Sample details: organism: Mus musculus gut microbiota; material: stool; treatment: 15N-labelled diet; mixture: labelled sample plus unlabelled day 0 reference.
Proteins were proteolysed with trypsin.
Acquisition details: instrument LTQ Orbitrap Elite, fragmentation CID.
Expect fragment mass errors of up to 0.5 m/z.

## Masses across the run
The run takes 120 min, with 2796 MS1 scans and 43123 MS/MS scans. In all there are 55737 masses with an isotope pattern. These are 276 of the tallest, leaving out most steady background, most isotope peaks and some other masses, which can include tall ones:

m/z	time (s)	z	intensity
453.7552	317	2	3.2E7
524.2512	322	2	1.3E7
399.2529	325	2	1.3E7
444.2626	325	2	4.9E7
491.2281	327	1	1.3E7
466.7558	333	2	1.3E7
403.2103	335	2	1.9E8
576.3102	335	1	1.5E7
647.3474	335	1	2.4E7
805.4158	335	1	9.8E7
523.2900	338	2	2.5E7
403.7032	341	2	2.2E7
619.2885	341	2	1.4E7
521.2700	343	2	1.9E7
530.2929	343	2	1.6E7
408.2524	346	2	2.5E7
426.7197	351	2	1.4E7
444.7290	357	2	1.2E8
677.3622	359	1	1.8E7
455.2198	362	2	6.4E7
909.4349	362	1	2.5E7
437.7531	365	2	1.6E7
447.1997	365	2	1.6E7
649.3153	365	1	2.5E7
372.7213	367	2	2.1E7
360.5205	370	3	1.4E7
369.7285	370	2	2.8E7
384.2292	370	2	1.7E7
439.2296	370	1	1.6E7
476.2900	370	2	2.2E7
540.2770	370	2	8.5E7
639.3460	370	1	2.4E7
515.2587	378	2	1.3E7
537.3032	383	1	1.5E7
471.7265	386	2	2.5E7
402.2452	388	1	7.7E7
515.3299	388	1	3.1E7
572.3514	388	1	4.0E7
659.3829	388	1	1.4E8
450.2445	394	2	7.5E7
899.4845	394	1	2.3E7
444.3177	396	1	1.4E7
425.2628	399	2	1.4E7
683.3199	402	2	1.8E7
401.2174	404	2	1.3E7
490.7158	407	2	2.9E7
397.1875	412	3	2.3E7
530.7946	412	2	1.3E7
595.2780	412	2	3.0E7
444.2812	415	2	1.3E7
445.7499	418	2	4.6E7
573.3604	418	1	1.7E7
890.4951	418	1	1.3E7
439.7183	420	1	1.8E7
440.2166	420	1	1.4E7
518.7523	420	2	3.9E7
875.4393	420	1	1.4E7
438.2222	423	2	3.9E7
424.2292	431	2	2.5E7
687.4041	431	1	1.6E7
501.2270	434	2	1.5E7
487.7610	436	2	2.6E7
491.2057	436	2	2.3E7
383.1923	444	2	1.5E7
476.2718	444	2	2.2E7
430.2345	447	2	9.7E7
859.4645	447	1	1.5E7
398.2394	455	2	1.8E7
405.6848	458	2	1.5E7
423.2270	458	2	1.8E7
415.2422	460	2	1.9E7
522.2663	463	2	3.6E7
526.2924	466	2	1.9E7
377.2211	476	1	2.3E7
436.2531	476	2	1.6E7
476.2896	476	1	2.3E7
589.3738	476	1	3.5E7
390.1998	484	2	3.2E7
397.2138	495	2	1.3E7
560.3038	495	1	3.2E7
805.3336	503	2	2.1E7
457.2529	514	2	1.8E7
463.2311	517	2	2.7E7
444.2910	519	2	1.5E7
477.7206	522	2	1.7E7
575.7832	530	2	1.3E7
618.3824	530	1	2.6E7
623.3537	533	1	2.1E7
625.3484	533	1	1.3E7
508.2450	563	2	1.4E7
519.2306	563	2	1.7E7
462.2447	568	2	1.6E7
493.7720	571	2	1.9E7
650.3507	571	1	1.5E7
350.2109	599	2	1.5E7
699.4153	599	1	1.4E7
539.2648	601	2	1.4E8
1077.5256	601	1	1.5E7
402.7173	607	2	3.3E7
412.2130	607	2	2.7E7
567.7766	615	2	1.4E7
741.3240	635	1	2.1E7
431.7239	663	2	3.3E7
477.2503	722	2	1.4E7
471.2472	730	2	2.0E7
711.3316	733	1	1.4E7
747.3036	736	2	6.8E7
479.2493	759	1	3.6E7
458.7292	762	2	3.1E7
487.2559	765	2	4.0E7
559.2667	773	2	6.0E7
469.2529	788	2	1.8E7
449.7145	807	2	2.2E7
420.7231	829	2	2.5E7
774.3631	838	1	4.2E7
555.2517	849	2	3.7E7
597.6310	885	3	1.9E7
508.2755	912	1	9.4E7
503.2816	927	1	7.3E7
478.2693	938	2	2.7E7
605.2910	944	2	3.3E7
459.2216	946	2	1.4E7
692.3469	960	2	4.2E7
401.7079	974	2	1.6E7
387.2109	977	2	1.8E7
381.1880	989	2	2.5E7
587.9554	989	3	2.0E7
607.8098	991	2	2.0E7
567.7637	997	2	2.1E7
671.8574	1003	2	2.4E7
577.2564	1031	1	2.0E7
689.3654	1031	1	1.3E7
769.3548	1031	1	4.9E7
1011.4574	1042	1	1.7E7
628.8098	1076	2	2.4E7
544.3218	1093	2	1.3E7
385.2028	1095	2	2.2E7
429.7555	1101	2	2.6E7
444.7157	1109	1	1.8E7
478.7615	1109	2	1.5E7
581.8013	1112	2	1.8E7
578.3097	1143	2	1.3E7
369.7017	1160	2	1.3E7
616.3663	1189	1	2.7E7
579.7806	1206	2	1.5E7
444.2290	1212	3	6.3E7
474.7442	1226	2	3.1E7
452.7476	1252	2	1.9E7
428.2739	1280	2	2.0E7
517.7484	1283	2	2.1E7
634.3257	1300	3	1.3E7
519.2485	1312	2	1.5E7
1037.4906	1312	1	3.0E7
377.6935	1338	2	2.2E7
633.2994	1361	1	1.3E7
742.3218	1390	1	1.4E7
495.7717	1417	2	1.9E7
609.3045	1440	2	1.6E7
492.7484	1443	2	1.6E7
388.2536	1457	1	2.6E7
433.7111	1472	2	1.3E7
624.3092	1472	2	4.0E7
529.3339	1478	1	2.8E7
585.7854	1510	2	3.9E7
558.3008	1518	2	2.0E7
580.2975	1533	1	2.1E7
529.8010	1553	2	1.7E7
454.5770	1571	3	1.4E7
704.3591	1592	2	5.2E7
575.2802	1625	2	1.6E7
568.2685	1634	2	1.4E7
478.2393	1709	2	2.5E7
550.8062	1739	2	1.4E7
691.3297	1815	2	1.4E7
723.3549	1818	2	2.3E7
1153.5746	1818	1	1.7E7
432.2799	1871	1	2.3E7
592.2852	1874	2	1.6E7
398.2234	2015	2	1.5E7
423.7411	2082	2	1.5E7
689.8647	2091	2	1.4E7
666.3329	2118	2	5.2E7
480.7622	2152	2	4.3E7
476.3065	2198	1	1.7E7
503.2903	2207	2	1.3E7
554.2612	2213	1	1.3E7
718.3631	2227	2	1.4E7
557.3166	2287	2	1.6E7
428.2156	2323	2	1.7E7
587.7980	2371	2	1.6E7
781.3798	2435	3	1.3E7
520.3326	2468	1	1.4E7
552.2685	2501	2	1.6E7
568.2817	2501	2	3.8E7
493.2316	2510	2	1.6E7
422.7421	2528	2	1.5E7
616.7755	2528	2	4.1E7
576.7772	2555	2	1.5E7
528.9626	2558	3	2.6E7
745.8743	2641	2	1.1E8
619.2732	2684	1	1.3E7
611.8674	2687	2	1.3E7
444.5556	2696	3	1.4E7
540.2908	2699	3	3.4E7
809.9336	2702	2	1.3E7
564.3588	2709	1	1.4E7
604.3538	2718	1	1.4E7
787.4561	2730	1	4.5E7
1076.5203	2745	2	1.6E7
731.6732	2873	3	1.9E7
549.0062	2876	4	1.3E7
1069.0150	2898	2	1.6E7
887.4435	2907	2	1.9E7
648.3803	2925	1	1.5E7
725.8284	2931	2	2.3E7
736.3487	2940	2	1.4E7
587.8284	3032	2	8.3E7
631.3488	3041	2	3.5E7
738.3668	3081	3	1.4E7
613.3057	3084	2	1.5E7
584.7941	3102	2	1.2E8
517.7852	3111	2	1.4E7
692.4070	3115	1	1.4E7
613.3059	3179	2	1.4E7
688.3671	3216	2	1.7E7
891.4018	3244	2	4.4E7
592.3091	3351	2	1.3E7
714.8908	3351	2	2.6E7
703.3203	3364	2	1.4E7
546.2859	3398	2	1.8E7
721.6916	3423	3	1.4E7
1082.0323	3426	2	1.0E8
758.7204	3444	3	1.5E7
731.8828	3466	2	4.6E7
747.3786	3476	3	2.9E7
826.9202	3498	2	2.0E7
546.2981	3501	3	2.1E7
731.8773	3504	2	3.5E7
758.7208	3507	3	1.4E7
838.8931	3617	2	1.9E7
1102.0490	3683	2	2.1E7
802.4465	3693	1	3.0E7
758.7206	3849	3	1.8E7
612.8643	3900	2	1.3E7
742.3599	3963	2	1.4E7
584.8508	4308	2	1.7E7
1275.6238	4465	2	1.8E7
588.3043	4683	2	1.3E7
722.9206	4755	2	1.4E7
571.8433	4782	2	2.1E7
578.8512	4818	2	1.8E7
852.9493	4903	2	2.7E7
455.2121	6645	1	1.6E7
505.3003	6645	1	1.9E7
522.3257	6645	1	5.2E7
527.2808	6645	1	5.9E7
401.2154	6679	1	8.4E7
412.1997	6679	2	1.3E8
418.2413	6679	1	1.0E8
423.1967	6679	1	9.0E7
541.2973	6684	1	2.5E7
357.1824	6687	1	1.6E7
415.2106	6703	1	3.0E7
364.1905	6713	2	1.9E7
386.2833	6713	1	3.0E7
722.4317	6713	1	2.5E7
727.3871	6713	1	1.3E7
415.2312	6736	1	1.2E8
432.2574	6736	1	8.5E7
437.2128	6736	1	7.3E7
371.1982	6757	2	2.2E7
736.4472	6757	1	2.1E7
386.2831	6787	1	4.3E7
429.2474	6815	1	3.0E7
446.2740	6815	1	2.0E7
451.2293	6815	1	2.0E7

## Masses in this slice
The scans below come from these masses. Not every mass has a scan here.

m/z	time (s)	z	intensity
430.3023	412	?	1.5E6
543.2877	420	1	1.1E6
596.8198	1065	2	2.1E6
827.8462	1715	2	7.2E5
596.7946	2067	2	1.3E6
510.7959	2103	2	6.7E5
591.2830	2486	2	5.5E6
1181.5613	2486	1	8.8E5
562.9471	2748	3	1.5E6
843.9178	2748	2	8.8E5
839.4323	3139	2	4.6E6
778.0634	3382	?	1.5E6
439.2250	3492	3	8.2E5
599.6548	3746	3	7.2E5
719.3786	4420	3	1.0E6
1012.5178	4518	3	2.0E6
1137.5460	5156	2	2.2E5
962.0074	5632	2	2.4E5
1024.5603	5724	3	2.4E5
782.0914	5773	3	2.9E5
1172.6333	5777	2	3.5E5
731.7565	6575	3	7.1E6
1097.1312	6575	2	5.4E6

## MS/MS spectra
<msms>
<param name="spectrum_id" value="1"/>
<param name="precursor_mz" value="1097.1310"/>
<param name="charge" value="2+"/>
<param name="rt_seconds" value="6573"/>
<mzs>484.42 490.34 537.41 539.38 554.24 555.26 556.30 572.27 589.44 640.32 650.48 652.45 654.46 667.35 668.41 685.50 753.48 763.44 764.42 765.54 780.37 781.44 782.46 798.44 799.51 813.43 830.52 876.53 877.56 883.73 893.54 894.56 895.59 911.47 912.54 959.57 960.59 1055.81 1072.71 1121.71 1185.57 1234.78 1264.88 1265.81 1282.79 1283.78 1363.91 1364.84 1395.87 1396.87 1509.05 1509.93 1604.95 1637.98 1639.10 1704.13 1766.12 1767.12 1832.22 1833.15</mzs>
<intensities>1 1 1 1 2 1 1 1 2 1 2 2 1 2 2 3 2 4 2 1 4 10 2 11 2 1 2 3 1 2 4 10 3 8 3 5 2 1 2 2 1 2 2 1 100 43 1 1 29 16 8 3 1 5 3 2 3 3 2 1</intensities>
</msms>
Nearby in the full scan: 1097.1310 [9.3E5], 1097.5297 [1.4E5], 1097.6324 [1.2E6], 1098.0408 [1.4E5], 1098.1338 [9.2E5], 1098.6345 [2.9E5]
Annotated peaks:
490.34  y5
589.44  y6
667.35  b6-H2O
668.41  b6-NH3
780.37  b7-H2O
781.44  b7-NH3
782.46  b7-NH3 isotope
798.44  b7
799.51  b7 isotope
830.52  y8
893.54  b8-H2O
894.56  b8-NH3
895.59  b8-NH3 isotope
911.47  b8
912.54  b8 isotope
959.57  y9
960.59  y9 isotope
1072.71  y10
1121.71  b10
1234.78  b11
1282.79  y12
1283.78  y12 isotope
1395.87  y13
1396.87  y13 isotope
1509.05  y14
1509.93  y14 isotope
1604.95  b14
1637.98  y15
1639.10  y15 isotope
1766.12  y16
1767.12  y16 isotope
Rank 1: ISNIQEILPLLEQIVQSGAK [99%]

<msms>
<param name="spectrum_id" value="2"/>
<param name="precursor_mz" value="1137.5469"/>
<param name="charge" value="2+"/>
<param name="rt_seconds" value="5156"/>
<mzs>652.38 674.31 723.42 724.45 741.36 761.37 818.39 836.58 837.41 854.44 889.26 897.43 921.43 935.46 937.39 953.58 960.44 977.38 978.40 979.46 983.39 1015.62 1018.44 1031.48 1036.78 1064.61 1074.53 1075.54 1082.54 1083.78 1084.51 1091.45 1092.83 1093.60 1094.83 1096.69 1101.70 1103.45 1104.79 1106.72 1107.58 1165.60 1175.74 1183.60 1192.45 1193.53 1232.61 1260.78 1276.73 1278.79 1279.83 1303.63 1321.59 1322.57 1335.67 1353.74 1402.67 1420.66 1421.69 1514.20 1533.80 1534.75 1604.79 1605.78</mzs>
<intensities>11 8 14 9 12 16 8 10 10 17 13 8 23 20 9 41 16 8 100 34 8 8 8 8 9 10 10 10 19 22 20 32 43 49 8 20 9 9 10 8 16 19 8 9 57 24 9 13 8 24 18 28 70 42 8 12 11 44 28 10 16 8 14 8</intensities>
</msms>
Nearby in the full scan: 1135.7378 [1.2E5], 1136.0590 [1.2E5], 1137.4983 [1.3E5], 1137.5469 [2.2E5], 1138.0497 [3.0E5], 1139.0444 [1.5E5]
Annotated peaks:
652.38  b6-H2O
674.31  y7
723.42  b7-H2O
741.36  b7
761.37  y8
837.41  b8-NH3
854.44  b8
921.43  y9
935.46  b9-H2O
953.58  b9
960.44  y10-H2O
978.40  y10
979.46  y10 isotope
1064.61  b10-H2O
1082.54  b10
1091.45  y11
1165.60  b11-H2O
1183.60  b11
1192.45  y12
1193.53  y12 isotope
1278.79  b12-H2O
1279.83  b12-H2O isotope
1321.59  y13
1322.57  y13 isotope
1335.67  b13-H2O
1353.74  b13
1402.67  y14-H2O
1420.66  y14
1421.69  y14 isotope
1533.80  y15
1534.75  y15 isotope
1604.79  y16
1605.78  y16 isotope
Rank 1: EGIIQEALVETIGC[Carbamidomethyl]SGMTHSAA [99%]

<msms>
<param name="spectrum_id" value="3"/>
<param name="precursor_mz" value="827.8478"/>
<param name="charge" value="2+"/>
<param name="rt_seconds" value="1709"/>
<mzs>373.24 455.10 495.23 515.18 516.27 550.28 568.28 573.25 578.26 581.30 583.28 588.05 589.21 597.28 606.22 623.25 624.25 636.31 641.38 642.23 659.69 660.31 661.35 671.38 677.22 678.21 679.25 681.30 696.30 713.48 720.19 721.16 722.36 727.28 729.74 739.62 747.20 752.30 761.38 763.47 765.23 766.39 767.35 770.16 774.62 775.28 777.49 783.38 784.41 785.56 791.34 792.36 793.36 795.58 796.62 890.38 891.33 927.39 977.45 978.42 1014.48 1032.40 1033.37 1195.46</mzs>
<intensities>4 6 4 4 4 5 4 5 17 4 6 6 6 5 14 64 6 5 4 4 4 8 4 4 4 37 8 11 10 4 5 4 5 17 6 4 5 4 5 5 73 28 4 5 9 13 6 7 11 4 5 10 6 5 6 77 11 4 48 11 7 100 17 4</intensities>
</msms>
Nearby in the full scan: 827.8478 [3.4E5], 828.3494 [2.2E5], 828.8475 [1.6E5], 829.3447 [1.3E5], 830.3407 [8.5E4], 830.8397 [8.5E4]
Annotated peaks:
581.30  y5
606.22  b5-NH3
623.25  b5
624.25  b5 isotope
678.21  y6
679.25  y6 isotope
720.19  b6
747.20  y7-H2O
765.23  y7
766.39  y7 isotope
775.28  b14 2+
890.38  b8
891.33  b8 isotope
977.45  b9
978.42  b9 isotope
1014.48  y10-H2O
1032.40  y10
1033.37  y10 isotope
1195.46  y11
Rank 1: KNC[Carbamidomethyl]GYPGISPEDC[Carbamidomethyl]AS [99%]

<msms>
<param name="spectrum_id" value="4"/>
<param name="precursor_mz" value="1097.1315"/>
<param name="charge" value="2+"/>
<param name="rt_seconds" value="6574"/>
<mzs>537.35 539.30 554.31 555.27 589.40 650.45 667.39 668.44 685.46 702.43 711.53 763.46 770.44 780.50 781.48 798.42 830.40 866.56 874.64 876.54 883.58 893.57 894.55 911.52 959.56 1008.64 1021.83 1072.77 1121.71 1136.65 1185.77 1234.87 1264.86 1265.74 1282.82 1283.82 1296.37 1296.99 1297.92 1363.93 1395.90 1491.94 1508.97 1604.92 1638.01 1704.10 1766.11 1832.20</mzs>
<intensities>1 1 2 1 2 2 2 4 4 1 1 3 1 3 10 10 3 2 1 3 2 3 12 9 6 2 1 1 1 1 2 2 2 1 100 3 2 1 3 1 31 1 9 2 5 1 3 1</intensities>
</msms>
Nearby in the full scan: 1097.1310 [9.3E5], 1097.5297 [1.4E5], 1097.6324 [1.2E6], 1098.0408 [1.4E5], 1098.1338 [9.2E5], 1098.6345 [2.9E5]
Same precursor as scan 1 and at about the same time. Recurring here: scan 1's y6, y8, y9, y12, y13, y14, y15 and y16.
Annotated peaks:
539.30  b5-NH3
589.40  y6
667.39  b6-H2O
668.44  b6-NH3
702.43  y7
780.50  b7-H2O
781.48  b7-NH3
798.42  b7
830.40  y8
893.57  b8-H2O
894.55  b8-NH3
911.52  b8
959.56  y9
1008.64  b9
1121.71  b10
1234.87  b11
1264.86  y12-H2O
1282.82  y12
1283.82  y12 isotope
1395.90  y13
1508.97  y14
1604.92  b14
1638.01  y15
1704.10  b15
1766.11  y16
Rank 1: ISNIQEILPLLEQIVQSGAK [99%]

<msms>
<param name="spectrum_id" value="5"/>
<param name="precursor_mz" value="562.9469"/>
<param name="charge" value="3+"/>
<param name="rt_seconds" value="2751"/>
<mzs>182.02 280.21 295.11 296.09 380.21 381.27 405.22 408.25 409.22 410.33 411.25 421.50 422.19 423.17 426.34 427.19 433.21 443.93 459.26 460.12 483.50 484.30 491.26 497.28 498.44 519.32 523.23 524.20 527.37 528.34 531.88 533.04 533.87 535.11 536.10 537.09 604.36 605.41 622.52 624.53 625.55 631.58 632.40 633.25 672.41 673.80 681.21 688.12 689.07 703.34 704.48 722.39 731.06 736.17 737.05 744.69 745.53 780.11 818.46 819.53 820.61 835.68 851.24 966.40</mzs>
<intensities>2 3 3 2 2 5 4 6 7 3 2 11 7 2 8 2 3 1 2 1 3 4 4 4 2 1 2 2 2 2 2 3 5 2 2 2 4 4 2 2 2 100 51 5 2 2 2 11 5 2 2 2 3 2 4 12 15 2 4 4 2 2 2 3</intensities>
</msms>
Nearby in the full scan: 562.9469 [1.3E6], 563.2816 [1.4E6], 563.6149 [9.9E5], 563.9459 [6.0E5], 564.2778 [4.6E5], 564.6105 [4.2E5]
Annotated peaks:
408.25  b4-H2O
409.22  b4-NH3
410.33  b4-NH3 isotope
421.50  y10 3+
422.19  y3
423.17  y3 isotope
604.36  b6-H2O
631.58  y10 2+
688.12  y11 2+ or y5
744.69  y12 2+
818.46  b8-H2O
851.24  y6
966.40  y7
Rank 1: QALLPVVDYEHC[Carbamidomethyl]SR [99%]

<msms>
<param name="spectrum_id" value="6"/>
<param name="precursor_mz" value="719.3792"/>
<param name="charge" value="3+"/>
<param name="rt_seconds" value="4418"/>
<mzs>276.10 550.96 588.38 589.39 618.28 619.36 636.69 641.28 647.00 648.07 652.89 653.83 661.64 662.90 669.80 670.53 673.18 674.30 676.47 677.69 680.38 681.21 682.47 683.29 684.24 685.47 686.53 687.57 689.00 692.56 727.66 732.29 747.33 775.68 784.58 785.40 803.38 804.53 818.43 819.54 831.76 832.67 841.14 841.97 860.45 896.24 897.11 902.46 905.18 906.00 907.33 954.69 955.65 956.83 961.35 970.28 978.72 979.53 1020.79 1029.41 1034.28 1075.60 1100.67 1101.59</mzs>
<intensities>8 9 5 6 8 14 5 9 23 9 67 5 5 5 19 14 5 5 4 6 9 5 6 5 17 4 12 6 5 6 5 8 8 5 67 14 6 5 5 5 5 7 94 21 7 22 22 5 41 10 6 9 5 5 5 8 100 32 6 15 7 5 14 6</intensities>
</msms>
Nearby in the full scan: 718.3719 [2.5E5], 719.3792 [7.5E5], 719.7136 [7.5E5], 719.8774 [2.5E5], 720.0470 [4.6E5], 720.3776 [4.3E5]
Annotated peaks:
550.96  y10 2+
589.39  b5
619.36  y5 or y11 2+
652.89  y17 3+
669.80  y12 2+
686.53  y18 3+ or b6-NH3
727.66  y13 2+
732.29  y6
784.58  y14 2+
803.38  y7
818.43  b7
841.14  y15 2+
896.24  y16-H2O 2+
905.18  y16 2+
978.72  y17 2+
1029.41  y18 2+
1100.67  y10
1101.59  y10 isotope
Rank 1: VTFQLNDTHPTVAIAELMR [99%]

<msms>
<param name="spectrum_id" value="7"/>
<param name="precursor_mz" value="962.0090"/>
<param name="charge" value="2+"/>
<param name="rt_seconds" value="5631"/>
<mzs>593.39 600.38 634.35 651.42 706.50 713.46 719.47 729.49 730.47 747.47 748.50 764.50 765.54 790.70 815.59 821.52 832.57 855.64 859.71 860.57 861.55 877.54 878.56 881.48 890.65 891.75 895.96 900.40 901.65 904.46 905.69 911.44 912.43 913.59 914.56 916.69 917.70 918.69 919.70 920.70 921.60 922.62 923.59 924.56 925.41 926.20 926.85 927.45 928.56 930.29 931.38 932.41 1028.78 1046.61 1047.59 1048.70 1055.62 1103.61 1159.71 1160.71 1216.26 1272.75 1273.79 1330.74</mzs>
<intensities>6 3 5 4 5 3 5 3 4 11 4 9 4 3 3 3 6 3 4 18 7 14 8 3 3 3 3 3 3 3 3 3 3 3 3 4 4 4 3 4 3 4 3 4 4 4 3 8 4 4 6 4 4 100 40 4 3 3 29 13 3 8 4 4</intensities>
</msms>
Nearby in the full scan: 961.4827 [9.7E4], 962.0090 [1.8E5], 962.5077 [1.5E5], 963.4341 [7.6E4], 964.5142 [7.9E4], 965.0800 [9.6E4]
Annotated peaks:
593.39  y5
634.35  b5-NH3
651.42  b5
706.50  y6
747.47  b6-NH3
748.50  b6-NH3 isotope
764.50  b6
765.54  b6 isotope
821.52  y7
860.57  b7-NH3
861.55  b7-NH3 isotope
877.54  b7
878.56  b7 isotope
1046.61  y9
1047.59  y9 isotope
1159.71  y10
1160.71  y10 isotope
1272.75  y11
1273.79  y11 isotope
1330.74  b11
Rank 1: FLFNEIIPQDLGFVDR [45%]; FIFNEILPQDLGFVDR [45%]

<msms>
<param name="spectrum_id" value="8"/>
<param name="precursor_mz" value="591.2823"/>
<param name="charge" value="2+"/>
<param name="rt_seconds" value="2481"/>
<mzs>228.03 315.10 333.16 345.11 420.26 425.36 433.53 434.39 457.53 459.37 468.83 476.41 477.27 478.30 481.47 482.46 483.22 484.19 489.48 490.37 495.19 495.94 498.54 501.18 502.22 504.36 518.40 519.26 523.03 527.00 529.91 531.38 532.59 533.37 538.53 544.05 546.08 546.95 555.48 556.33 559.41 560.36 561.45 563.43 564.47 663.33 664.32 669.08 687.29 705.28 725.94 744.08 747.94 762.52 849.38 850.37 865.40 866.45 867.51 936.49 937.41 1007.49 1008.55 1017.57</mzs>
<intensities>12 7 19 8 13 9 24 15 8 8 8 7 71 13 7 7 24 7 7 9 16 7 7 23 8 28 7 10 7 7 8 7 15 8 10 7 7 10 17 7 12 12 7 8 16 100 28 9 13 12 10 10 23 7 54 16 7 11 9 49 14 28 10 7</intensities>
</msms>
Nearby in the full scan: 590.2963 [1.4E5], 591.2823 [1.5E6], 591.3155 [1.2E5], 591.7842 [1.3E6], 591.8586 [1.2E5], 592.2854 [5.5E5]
Annotated peaks:
228.03  b3-H2O
315.10  b4-H2O
333.16  b4 or y3
420.26  y4
425.36  y7 2+
468.83  y8 2+
477.27  y5
478.30  y5 isotope
501.18  b5-H2O
504.36  y9 2+
519.26  b5
663.33  y6
664.32  y6 isotope
687.29  b6-H2O
705.28  b6
849.38  y7 or b8
936.49  y8
937.41  y8 isotope
1007.49  y9
1008.55  y9 isotope
1017.57  b10-H2O
Rank 1: SSASWWGSSVK [99%]

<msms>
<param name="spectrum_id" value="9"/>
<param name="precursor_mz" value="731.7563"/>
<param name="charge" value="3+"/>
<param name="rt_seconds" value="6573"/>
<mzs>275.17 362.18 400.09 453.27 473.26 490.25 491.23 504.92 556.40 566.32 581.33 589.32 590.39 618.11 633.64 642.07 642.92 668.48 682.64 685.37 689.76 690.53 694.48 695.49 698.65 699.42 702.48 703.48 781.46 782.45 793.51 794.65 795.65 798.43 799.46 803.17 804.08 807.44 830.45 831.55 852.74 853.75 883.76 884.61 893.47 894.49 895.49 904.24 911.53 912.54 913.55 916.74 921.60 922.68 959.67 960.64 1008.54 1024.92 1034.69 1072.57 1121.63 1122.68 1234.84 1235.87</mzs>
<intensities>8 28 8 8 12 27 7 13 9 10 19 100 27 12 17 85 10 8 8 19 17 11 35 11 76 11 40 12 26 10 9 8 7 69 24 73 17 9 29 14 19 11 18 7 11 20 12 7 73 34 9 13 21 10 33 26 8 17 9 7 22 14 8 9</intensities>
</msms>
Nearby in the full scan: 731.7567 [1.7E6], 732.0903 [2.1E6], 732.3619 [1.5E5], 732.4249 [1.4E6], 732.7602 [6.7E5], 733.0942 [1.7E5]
The same neutral mass as scan 1, in a different charge state and at about the same time. The peaks in common include that scan's b8, b10, b11, y5, y6, y8, y9 and y10.
Annotated peaks:
275.17  y3
362.18  y4
473.26  y5-NH3
490.25  y5
491.23  y5 isotope
556.40  b5
589.32  y6
590.39  y6 isotope
618.11  b11 2+
642.07  y12 2+
682.64  b12 2+
685.37  b6
698.65  y13 2+
702.48  y7
703.48  y7 isotope
798.43  b7
799.46  b7 isotope
803.17  b14 2+
830.45  y8
831.55  y8 isotope
852.74  b15 2+
883.76  y16 2+
893.47  b8-H2O
894.49  b8-NH3
895.49  b8-NH3 isotope
911.53  b8
912.54  b8 isotope
916.74  b16 2+
959.67  y9
960.64  y9 isotope
1008.54  b9
1072.57  y10
1121.63  b10
1122.68  b10 isotope
1234.84  b11
Rank 1: ISNIQEILPLLEQIVQSGAK [99%]

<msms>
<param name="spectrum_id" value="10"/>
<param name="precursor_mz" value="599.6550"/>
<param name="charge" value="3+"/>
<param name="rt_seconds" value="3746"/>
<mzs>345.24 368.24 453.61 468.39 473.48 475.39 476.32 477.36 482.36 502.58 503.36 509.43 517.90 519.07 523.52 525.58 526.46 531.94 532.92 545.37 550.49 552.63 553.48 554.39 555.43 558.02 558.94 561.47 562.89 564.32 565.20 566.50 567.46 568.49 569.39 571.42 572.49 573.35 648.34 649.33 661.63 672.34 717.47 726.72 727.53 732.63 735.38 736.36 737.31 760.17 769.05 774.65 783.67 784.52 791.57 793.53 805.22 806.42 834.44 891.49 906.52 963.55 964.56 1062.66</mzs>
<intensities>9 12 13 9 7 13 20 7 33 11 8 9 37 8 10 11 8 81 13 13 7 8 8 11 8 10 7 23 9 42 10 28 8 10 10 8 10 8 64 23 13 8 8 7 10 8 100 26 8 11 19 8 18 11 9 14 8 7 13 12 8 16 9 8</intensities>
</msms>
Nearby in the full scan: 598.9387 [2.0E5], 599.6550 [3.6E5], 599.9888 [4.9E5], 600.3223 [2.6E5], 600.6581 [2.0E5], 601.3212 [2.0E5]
Annotated peaks:
345.24  y3
368.24  y7 2+
473.48  b9-H2O 2+
476.32  y4
477.36  y4 isotope
482.36  b9 2+
531.94  b10 2+
648.34  y6
649.33  y6 isotope
661.63  b13 2+
672.34  y13 2+
735.38  y7
736.36  y7 isotope
769.05  y15 2+
774.65  b15-H2O 2+
783.67  b15 2+
793.53  b7
834.44  y8
891.49  y9
906.52  b8
963.55  b9
964.56  b9 isotope
1062.66  b10
Rank 1: FLGHPLQLGVSGDMLGR [99%]

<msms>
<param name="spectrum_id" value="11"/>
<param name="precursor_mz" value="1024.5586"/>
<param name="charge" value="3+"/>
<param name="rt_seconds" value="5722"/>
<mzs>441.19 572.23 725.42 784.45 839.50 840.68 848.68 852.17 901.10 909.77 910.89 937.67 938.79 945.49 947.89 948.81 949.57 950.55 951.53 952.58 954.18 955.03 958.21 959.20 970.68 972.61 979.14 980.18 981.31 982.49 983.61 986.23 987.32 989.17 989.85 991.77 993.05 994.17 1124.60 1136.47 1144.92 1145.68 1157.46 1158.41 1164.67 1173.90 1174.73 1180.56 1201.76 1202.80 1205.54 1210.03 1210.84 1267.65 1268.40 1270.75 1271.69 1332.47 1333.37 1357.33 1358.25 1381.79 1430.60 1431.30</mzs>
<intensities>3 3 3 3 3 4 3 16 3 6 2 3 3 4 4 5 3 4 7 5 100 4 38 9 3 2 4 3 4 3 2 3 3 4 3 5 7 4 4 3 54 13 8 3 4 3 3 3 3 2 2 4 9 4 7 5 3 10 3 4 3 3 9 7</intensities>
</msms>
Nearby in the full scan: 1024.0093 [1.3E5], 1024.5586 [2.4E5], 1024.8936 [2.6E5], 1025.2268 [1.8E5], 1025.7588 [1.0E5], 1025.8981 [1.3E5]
Annotated peaks:
725.42  y7
784.45  b7
839.50  y8
852.17  y16 2+
954.18  y26 3+ or b17 2+
958.21  y18 2+
1144.92  y21 2+
1157.46  b10
1158.41  b10 isotope
1164.67  y11
1267.65  y23 2+
1332.47  y24 2+
1357.33  b25 2+
1381.79  y25 2+
1430.60  y26 2+
Rank 1: VLPVEDMPYLPN[Deamidated]GRPLDIVLNPLGVPSR [95%]

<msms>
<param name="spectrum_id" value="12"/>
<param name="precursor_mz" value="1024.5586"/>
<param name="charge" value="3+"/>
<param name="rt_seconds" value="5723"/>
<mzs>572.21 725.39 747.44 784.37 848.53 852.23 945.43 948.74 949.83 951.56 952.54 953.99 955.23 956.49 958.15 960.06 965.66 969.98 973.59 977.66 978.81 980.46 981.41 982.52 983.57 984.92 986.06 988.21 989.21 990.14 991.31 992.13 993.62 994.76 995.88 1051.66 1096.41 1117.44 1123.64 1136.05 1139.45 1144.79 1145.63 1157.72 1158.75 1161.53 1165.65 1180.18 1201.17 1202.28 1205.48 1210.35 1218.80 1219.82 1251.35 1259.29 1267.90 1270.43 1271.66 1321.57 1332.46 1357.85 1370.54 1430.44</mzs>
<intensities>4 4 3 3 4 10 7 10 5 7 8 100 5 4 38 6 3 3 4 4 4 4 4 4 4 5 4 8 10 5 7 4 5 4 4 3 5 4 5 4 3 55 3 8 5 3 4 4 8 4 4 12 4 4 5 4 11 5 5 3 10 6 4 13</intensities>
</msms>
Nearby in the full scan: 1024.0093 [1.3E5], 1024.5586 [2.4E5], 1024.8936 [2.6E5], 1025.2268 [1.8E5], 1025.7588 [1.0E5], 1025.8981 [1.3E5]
The same precursor as scan 11 and at about the same time. Recurring here: that scan's b10, y7, y16 2+, y18 2+, y21 2+, y23 2+, y24 2+ and y26 2+.
Annotated peaks:
725.39  y7
784.37  b7
852.23  y16 2+
952.54  y9
953.99  y26 3+
958.15  y18 2+
1051.66  y10
1144.79  y21 2+
1157.72  b10
1158.75  b10 isotope
1210.35  y22 2+
1267.90  y23 2+
1332.46  y24 2+
1430.44  y26 2+
Rank 1: VLPVEDMPYLPN[Deamidated]GRPLDIVLNPLGVPSR [55%]

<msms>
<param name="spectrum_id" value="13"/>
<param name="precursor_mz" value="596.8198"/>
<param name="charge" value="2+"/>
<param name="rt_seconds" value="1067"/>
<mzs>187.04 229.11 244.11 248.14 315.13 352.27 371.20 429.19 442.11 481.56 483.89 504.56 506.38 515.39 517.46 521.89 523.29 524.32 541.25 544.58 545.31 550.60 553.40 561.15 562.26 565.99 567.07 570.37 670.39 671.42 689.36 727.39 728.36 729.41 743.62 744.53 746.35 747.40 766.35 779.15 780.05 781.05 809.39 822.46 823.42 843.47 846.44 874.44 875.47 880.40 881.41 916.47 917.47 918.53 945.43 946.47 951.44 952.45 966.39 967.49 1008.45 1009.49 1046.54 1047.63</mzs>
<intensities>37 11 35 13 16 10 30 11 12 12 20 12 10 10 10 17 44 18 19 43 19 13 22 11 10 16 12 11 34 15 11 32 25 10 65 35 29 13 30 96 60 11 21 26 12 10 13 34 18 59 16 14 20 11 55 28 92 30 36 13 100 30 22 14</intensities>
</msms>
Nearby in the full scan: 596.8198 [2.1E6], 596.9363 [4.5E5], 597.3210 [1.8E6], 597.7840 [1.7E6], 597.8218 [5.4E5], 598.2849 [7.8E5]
Annotated peaks:
248.14  y2
371.20  b3
442.11  b4
523.29  y5
541.25  b5
670.39  b6
671.42  b6 isotope
727.39  b7
822.46  y8
823.42  y8 isotope
846.44  a8
874.44  b8
875.47  b8 isotope
917.47  a9
945.43  b9
946.47  b9 isotope
1046.54  b10
1047.63  b10 isotope
Rank 1: RVDAVEGFATK [99%]

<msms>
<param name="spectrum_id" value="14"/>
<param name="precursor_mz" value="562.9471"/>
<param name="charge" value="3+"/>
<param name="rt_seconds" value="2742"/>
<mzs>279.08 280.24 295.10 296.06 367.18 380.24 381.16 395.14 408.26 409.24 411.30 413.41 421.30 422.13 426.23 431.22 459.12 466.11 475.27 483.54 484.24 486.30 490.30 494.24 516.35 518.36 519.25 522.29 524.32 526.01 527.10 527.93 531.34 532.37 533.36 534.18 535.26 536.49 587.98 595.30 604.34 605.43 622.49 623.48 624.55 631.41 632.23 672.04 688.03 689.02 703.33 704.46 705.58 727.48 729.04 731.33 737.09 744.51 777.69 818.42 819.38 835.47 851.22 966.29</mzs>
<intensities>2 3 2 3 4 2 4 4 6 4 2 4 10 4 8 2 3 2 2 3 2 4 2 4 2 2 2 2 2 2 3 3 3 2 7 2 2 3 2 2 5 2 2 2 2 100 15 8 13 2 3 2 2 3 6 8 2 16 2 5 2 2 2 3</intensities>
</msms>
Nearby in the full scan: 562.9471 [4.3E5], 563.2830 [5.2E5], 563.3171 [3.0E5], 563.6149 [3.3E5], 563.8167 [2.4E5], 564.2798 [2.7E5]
The same precursor as scan 5 and at about the same time. Recurring here: scan 5's y6, y7, y10 2+, y10 3+ and y12 2+.
Annotated peaks:
295.10  b3-H2O
408.26  b4-H2O
421.30  y10 3+
426.23  b4
533.36  y8 2+
604.34  b6-H2O
605.43  b6-H2O isotope
631.41  y10 2+
688.03  y11 2+
744.51  y12 2+
851.22  y6
966.29  y7
Rank 1: QALLPVVDYEHC[Carbamidomethyl]SR [99%]

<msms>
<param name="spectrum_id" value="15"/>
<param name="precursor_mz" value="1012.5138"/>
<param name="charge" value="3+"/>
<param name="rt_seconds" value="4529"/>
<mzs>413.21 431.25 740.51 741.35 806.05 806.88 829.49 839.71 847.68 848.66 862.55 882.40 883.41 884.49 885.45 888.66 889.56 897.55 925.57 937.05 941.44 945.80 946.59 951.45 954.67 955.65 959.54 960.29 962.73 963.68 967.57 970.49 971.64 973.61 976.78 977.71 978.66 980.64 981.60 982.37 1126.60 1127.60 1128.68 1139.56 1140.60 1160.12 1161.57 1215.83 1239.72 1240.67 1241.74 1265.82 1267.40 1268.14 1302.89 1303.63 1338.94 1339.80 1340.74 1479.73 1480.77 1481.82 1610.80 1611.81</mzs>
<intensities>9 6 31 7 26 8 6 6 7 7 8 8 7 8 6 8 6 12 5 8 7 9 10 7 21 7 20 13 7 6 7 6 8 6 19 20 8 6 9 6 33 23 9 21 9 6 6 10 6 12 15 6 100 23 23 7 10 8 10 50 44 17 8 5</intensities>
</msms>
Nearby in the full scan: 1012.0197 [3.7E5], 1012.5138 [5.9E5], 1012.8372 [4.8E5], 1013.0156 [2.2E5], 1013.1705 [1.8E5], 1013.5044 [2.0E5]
Annotated peaks:
882.40  y8
888.66  b16-H2O 2+
897.55  b16 2+
945.80  b17-H2O 2+ or b17-NH3 2+
954.67  b17 2+
973.61  y26 3+
977.71  y18 2+
1126.60  y10
1127.60  y10 isotope
1161.57  b21-H2O 2+
1215.83  y22 2+
1240.67  y11
1338.94  y24 2+
Rank 1: DNKFVLTFDKDANADVNPFSTTEFVAK at M+2 [60%]; DNKFVLTFDKDANADVN[Deamidated]PFSTTEFVAK at M+1 [5%]

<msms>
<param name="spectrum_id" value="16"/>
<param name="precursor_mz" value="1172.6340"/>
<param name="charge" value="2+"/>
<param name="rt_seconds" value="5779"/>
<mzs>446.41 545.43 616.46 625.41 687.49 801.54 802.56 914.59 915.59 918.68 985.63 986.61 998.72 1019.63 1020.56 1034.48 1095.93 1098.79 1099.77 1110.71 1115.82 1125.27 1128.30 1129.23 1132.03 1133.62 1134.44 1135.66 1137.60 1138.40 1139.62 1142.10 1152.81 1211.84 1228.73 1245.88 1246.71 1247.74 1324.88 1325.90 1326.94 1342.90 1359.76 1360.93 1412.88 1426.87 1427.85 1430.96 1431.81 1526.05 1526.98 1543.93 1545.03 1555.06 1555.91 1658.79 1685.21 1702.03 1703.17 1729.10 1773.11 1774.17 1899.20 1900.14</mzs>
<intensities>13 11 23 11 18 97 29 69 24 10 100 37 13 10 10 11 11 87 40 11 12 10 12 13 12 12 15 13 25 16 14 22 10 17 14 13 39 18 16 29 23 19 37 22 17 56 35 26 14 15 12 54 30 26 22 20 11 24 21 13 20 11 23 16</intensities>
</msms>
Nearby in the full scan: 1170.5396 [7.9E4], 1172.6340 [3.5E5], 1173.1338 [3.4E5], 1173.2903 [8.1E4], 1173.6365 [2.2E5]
Annotated peaks:
446.41  y4
545.43  y5
616.46  y6
625.41  b6-H2O
687.49  y7
801.54  y8
802.56  y8 isotope
914.59  y9
915.59  y9 isotope
918.68  b8
985.63  y10
986.61  y10 isotope
1019.63  b9
1098.79  y11
1099.77  y11 isotope
1133.62  b10
1211.84  y12
1228.73  b11-H2O
1246.71  b11
1247.74  b11 isotope
1325.90  y13
1326.94  y13 isotope
1359.76  b12
1360.93  b12 isotope
1412.88  b13-H2O
1426.87  y14
1427.85  y14 isotope
1430.96  b13
1431.81  b13 isotope
1543.93  b14
1545.03  b14 isotope
1555.06  y15
1555.91  y15 isotope
1702.03  y16
1703.17  y16 isotope
1729.10  b16
1773.11  y17
1774.17  y17 isotope
1899.20  b18
1900.14  b18 isotope
Rank 1: TIEDIAFQTNILALNAAVEAAR [99%]

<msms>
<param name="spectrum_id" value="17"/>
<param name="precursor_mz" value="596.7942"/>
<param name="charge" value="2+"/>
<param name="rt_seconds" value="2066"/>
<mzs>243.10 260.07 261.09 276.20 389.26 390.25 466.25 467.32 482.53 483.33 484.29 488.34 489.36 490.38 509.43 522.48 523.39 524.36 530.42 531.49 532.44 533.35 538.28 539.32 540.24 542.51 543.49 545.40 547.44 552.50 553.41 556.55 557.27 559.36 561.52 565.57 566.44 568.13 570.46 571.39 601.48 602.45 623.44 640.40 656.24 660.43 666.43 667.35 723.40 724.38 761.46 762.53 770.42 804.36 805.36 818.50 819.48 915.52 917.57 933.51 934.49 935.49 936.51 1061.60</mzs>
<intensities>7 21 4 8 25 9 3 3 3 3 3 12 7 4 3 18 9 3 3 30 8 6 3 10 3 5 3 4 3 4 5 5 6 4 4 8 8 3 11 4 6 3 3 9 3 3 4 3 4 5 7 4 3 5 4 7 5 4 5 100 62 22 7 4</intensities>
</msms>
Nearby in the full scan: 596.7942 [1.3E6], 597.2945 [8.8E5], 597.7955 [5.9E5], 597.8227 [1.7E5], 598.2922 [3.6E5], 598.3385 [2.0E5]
Annotated peaks:
243.10  b2-NH3
260.07  b2
276.20  y2
389.26  y3
390.25  y3 isotope
488.34  y4
522.48  y9-H2O 2+
531.49  y9 2+
601.48  y5
761.46  y6
762.53  y6 isotope
804.36  b7
805.36  b7 isotope
818.50  y7
819.48  y7 isotope
915.52  y8-H2O
917.57  b8
933.51  y8
934.49  y8 isotope
1061.60  y9
Rank 1: MQN[Deamidated]GC[Carbamidomethyl]LVLTR [98%]

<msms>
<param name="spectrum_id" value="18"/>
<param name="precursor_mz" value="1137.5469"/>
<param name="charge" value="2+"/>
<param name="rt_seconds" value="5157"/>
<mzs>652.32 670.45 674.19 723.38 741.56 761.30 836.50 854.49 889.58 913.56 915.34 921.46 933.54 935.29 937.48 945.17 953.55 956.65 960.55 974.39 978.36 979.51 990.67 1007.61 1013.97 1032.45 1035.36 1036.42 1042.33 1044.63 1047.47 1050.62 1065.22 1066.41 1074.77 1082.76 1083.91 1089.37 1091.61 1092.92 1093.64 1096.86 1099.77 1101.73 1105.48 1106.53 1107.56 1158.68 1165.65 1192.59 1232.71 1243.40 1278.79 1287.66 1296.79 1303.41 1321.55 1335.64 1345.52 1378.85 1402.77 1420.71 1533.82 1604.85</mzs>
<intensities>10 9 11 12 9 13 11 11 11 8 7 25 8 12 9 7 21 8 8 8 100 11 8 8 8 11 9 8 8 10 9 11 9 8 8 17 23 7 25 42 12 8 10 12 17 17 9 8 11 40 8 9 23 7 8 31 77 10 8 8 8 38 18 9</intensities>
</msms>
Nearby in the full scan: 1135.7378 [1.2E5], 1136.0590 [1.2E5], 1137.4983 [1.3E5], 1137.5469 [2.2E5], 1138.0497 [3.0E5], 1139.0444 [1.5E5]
The same precursor as scan 2 and at about the same time. Recurring here: that scan's y9, y10, y11, y12, y13, y14, y15 and y16.
Annotated peaks:
652.32  b6-H2O
670.45  b6
674.19  y7
723.38  b7-H2O
741.56  b7
761.30  y8
836.50  b8-H2O
854.49  b8
921.46  y9
953.55  b9
978.36  y10
979.51  y10 isotope
1044.63  y20 2+
1082.76  b10
1091.61  y11
1092.92  b21 2+
1165.65  b11-H2O
1192.59  y12
1278.79  b12-H2O
1296.79  b12
1321.55  y13
1335.64  b13-H2O
1402.77  y14-H2O
1420.71  y14
1533.82  y15
1604.85  y16
Rank 1: EGIIQEALVETIGC[Carbamidomethyl]SGMTHSAA [99%]

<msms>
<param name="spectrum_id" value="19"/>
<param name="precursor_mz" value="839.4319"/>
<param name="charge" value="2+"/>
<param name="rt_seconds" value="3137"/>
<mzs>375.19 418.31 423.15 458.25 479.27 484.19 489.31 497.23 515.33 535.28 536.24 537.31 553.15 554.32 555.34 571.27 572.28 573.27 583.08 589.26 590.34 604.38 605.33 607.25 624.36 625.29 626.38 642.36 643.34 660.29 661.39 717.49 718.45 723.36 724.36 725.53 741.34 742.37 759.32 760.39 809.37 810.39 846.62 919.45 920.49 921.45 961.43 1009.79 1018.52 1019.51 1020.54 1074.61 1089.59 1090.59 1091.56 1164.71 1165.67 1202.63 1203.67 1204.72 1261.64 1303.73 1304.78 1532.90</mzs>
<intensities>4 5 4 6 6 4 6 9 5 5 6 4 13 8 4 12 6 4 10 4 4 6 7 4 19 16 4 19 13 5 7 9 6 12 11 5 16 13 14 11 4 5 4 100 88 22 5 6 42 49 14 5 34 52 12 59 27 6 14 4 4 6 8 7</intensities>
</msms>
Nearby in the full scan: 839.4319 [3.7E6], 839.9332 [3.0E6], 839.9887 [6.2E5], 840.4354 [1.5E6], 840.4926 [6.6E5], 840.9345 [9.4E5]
Annotated peaks:
375.19  b4
418.31  y4
458.25  b5-H2O
489.31  y5
571.27  b6-H2O
572.28  b6-H2O isotope
589.26  b6
604.38  y6
642.36  b7-H2O
660.29  b7
717.49  y7
741.34  b8-H2O
759.32  b8
919.45  y9
961.43  b10
1018.52  y10
1074.61  b11
1089.59  y11
1202.63  y12
1303.73  y13
Rank 1: STGETLAVSDLDASAIK [99%]

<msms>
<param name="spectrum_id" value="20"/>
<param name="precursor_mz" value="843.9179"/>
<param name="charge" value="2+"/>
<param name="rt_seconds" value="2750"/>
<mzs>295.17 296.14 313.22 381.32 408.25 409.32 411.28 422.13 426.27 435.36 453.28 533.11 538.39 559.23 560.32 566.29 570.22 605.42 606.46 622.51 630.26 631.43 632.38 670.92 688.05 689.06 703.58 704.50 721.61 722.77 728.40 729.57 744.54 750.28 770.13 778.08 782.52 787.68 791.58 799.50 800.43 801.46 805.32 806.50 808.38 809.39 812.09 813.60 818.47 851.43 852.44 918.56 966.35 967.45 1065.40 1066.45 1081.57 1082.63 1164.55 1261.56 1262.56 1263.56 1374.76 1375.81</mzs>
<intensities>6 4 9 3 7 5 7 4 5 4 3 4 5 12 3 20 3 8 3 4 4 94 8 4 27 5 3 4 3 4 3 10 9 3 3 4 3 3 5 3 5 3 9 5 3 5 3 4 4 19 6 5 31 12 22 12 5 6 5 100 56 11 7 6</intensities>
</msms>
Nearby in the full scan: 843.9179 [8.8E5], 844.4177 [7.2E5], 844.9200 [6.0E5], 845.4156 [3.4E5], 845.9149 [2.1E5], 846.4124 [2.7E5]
The same neutral mass as scan 14, in a different charge state and at about the same time. The peaks in common include scan 14's b4, y6, y7, y10 2+, y11 2+ and y12 2+.
Annotated peaks:
295.17  b3-H2O
313.22  b3
408.25  b4-H2O
422.13  y3
426.27  b4
559.23  y4
560.32  y4 isotope
605.42  b6-NH3
606.46  b6-NH3 isotope
631.43  y10 2+
688.05  y11 2+
703.58  b7-H2O
704.50  b7-NH3
744.54  y12 2+
818.47  b8-H2O
851.43  y6
852.44  y6 isotope
966.35  y7
967.45  y7 isotope
1065.40  y8
1066.45  y8 isotope
1164.55  y9
1261.56  y10
1262.56  y10 isotope
1374.76  y11
1375.81  y11 isotope
Rank 1: QALLPVVDYEHC[Carbamidomethyl]SR [99%]

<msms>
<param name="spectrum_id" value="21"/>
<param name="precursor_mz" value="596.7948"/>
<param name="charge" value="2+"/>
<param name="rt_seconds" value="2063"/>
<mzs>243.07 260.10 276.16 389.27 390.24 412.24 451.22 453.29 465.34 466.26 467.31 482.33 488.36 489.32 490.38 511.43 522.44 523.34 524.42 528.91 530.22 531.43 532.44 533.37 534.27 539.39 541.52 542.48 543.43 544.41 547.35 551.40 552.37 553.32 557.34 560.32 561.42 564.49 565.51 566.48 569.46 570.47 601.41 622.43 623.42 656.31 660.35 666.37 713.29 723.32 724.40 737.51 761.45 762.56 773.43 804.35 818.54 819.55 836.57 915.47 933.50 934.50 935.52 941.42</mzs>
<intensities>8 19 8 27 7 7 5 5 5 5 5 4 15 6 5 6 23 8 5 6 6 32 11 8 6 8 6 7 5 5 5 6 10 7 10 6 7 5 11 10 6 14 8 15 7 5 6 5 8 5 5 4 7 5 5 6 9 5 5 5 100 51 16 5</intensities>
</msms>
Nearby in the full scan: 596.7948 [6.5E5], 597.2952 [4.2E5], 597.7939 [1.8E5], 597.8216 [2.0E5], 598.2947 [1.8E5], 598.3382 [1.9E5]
The same precursor as scan 17 and at about the same time. Shared peaks include that scan's y2, y3, y4, y5, y6, y7, y8 and y9 2+.
Annotated peaks:
243.07  b2-NH3
260.10  b2
276.16  y2
389.27  y3
390.24  y3 isotope
488.36  y4
489.32  y4 isotope
522.44  y9-H2O 2+
531.43  y9 2+
601.41  y5
761.45  y6
804.35  b7
818.54  y7
819.55  y7 isotope
915.47  y8-H2O
933.50  y8
934.50  y8 isotope
Rank 1: MQN[Deamidated]GC[Carbamidomethyl]LVLTR [98%]

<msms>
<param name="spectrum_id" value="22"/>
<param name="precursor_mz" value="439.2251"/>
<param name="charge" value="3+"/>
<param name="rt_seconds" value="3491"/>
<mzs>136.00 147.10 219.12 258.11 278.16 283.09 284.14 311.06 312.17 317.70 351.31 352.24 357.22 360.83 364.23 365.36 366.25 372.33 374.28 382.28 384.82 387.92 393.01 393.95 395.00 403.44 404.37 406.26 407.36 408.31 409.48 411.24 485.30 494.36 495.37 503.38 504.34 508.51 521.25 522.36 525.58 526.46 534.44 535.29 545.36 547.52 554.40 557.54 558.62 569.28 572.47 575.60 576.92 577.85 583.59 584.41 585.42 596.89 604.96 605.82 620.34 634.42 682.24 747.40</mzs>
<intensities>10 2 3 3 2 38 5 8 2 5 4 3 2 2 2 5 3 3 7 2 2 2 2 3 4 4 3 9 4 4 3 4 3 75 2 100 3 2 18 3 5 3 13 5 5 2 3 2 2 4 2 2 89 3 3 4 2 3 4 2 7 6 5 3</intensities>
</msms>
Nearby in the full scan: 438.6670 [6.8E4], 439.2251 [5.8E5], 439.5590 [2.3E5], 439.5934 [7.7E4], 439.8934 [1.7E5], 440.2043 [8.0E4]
Annotated peaks:
136.00  Imm-Y
147.10  y1
278.16  y2
283.09  a2
311.06  b2
317.70  y5 2+
374.28  y6 2+
406.26  y3
494.36  y8-H2O 2+
503.38  y8 2+
521.25  y4
522.36  y4 isotope
569.28  b4
576.92  y9 2+
634.42  y5
682.24  b5
747.40  y6
Rank 1: YFEELIDKMK [99%]

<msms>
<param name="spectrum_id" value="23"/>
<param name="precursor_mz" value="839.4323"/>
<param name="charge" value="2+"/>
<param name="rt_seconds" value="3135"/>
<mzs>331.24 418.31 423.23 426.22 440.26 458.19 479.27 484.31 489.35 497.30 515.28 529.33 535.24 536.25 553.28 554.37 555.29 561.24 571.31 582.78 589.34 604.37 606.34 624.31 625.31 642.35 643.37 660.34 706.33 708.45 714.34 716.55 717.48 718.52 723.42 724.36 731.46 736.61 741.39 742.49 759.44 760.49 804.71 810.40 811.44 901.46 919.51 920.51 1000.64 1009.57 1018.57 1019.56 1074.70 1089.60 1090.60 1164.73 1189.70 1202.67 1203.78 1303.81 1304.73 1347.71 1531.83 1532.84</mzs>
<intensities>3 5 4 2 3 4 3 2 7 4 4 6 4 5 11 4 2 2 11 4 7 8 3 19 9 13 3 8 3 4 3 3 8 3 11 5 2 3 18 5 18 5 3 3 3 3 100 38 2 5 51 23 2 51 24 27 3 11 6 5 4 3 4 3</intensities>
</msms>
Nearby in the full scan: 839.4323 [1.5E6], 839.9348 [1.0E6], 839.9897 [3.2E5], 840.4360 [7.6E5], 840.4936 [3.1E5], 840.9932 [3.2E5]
The same precursor as scan 19 and at about the same time. Shared peaks include scan 19's y5, y6, y7, y9, y10, y11, y12 and y13.
Annotated peaks:
331.24  y3
418.31  y4
458.19  b5-H2O
489.35  y5
561.24  a6
571.31  b6-H2O
589.34  b6
604.37  y6
642.35  b7-H2O
643.37  b7-H2O isotope
660.34  b7
717.48  y7
718.52  y7 isotope
731.46  a8
741.39  b8-H2O
742.49  b8-H2O isotope
759.44  b8
760.49  b8 isotope
901.46  y9-H2O
919.51  y9
920.51  y9 isotope
1000.64  y10-H2O
1018.57  y10
1019.56  y10 isotope
1074.70  b11
1089.60  y11
1090.60  y11 isotope
1189.70  b12
1202.67  y12
1203.78  y12 isotope
1303.81  y13
1304.73  y13 isotope
1347.71  b14
1531.83  b16
1532.84  b16 isotope
Rank 1: STGETLAVSDLDASAIK [99%]

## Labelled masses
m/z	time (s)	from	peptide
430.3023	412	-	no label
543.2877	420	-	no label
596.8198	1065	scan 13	RVDAVEGFATK
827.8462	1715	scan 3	KNC[Carbamidomethyl]GYPGISPEDC[Carbamidomethyl]AS
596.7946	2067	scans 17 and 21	MQN[Deamidated]GC[Carbamidomethyl]LVLTR
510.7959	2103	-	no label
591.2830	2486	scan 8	SSASWWGSSVK
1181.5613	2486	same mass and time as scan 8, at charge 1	SSASWWGSSVK
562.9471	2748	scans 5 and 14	QALLPVVDYEHC[Carbamidomethyl]SR
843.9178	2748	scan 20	QALLPVVDYEHC[Carbamidomethyl]SR
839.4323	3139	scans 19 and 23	STGETLAVSDLDASAIK
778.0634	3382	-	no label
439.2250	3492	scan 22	YFEELIDKMK
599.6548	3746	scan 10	FLGHPLQLGVSGDMLGR
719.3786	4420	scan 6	VTFQLNDTHPTVAIAELMR
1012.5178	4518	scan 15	DNKFVLTFDKDANADVNPFSTTEFVAK at M+2 (uncertain)
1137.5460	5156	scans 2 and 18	EGIIQEALVETIGC[Carbamidomethyl]SGMTHSAA
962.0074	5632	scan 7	FLFNEIIPQDLGFVDR (I or L uncertain)
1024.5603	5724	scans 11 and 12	VLPVEDMPYLPN[Deamidated]GRPLDIVLNPLGVPSR
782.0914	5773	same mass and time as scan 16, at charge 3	TIEDIAFQTNILALNAAVEAAR
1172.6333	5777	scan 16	TIEDIAFQTNILALNAAVEAAR
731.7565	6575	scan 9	ISNIQEILPLLEQIVQSGAK
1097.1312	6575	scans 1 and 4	ISNIQEILPLLEQIVQSGAK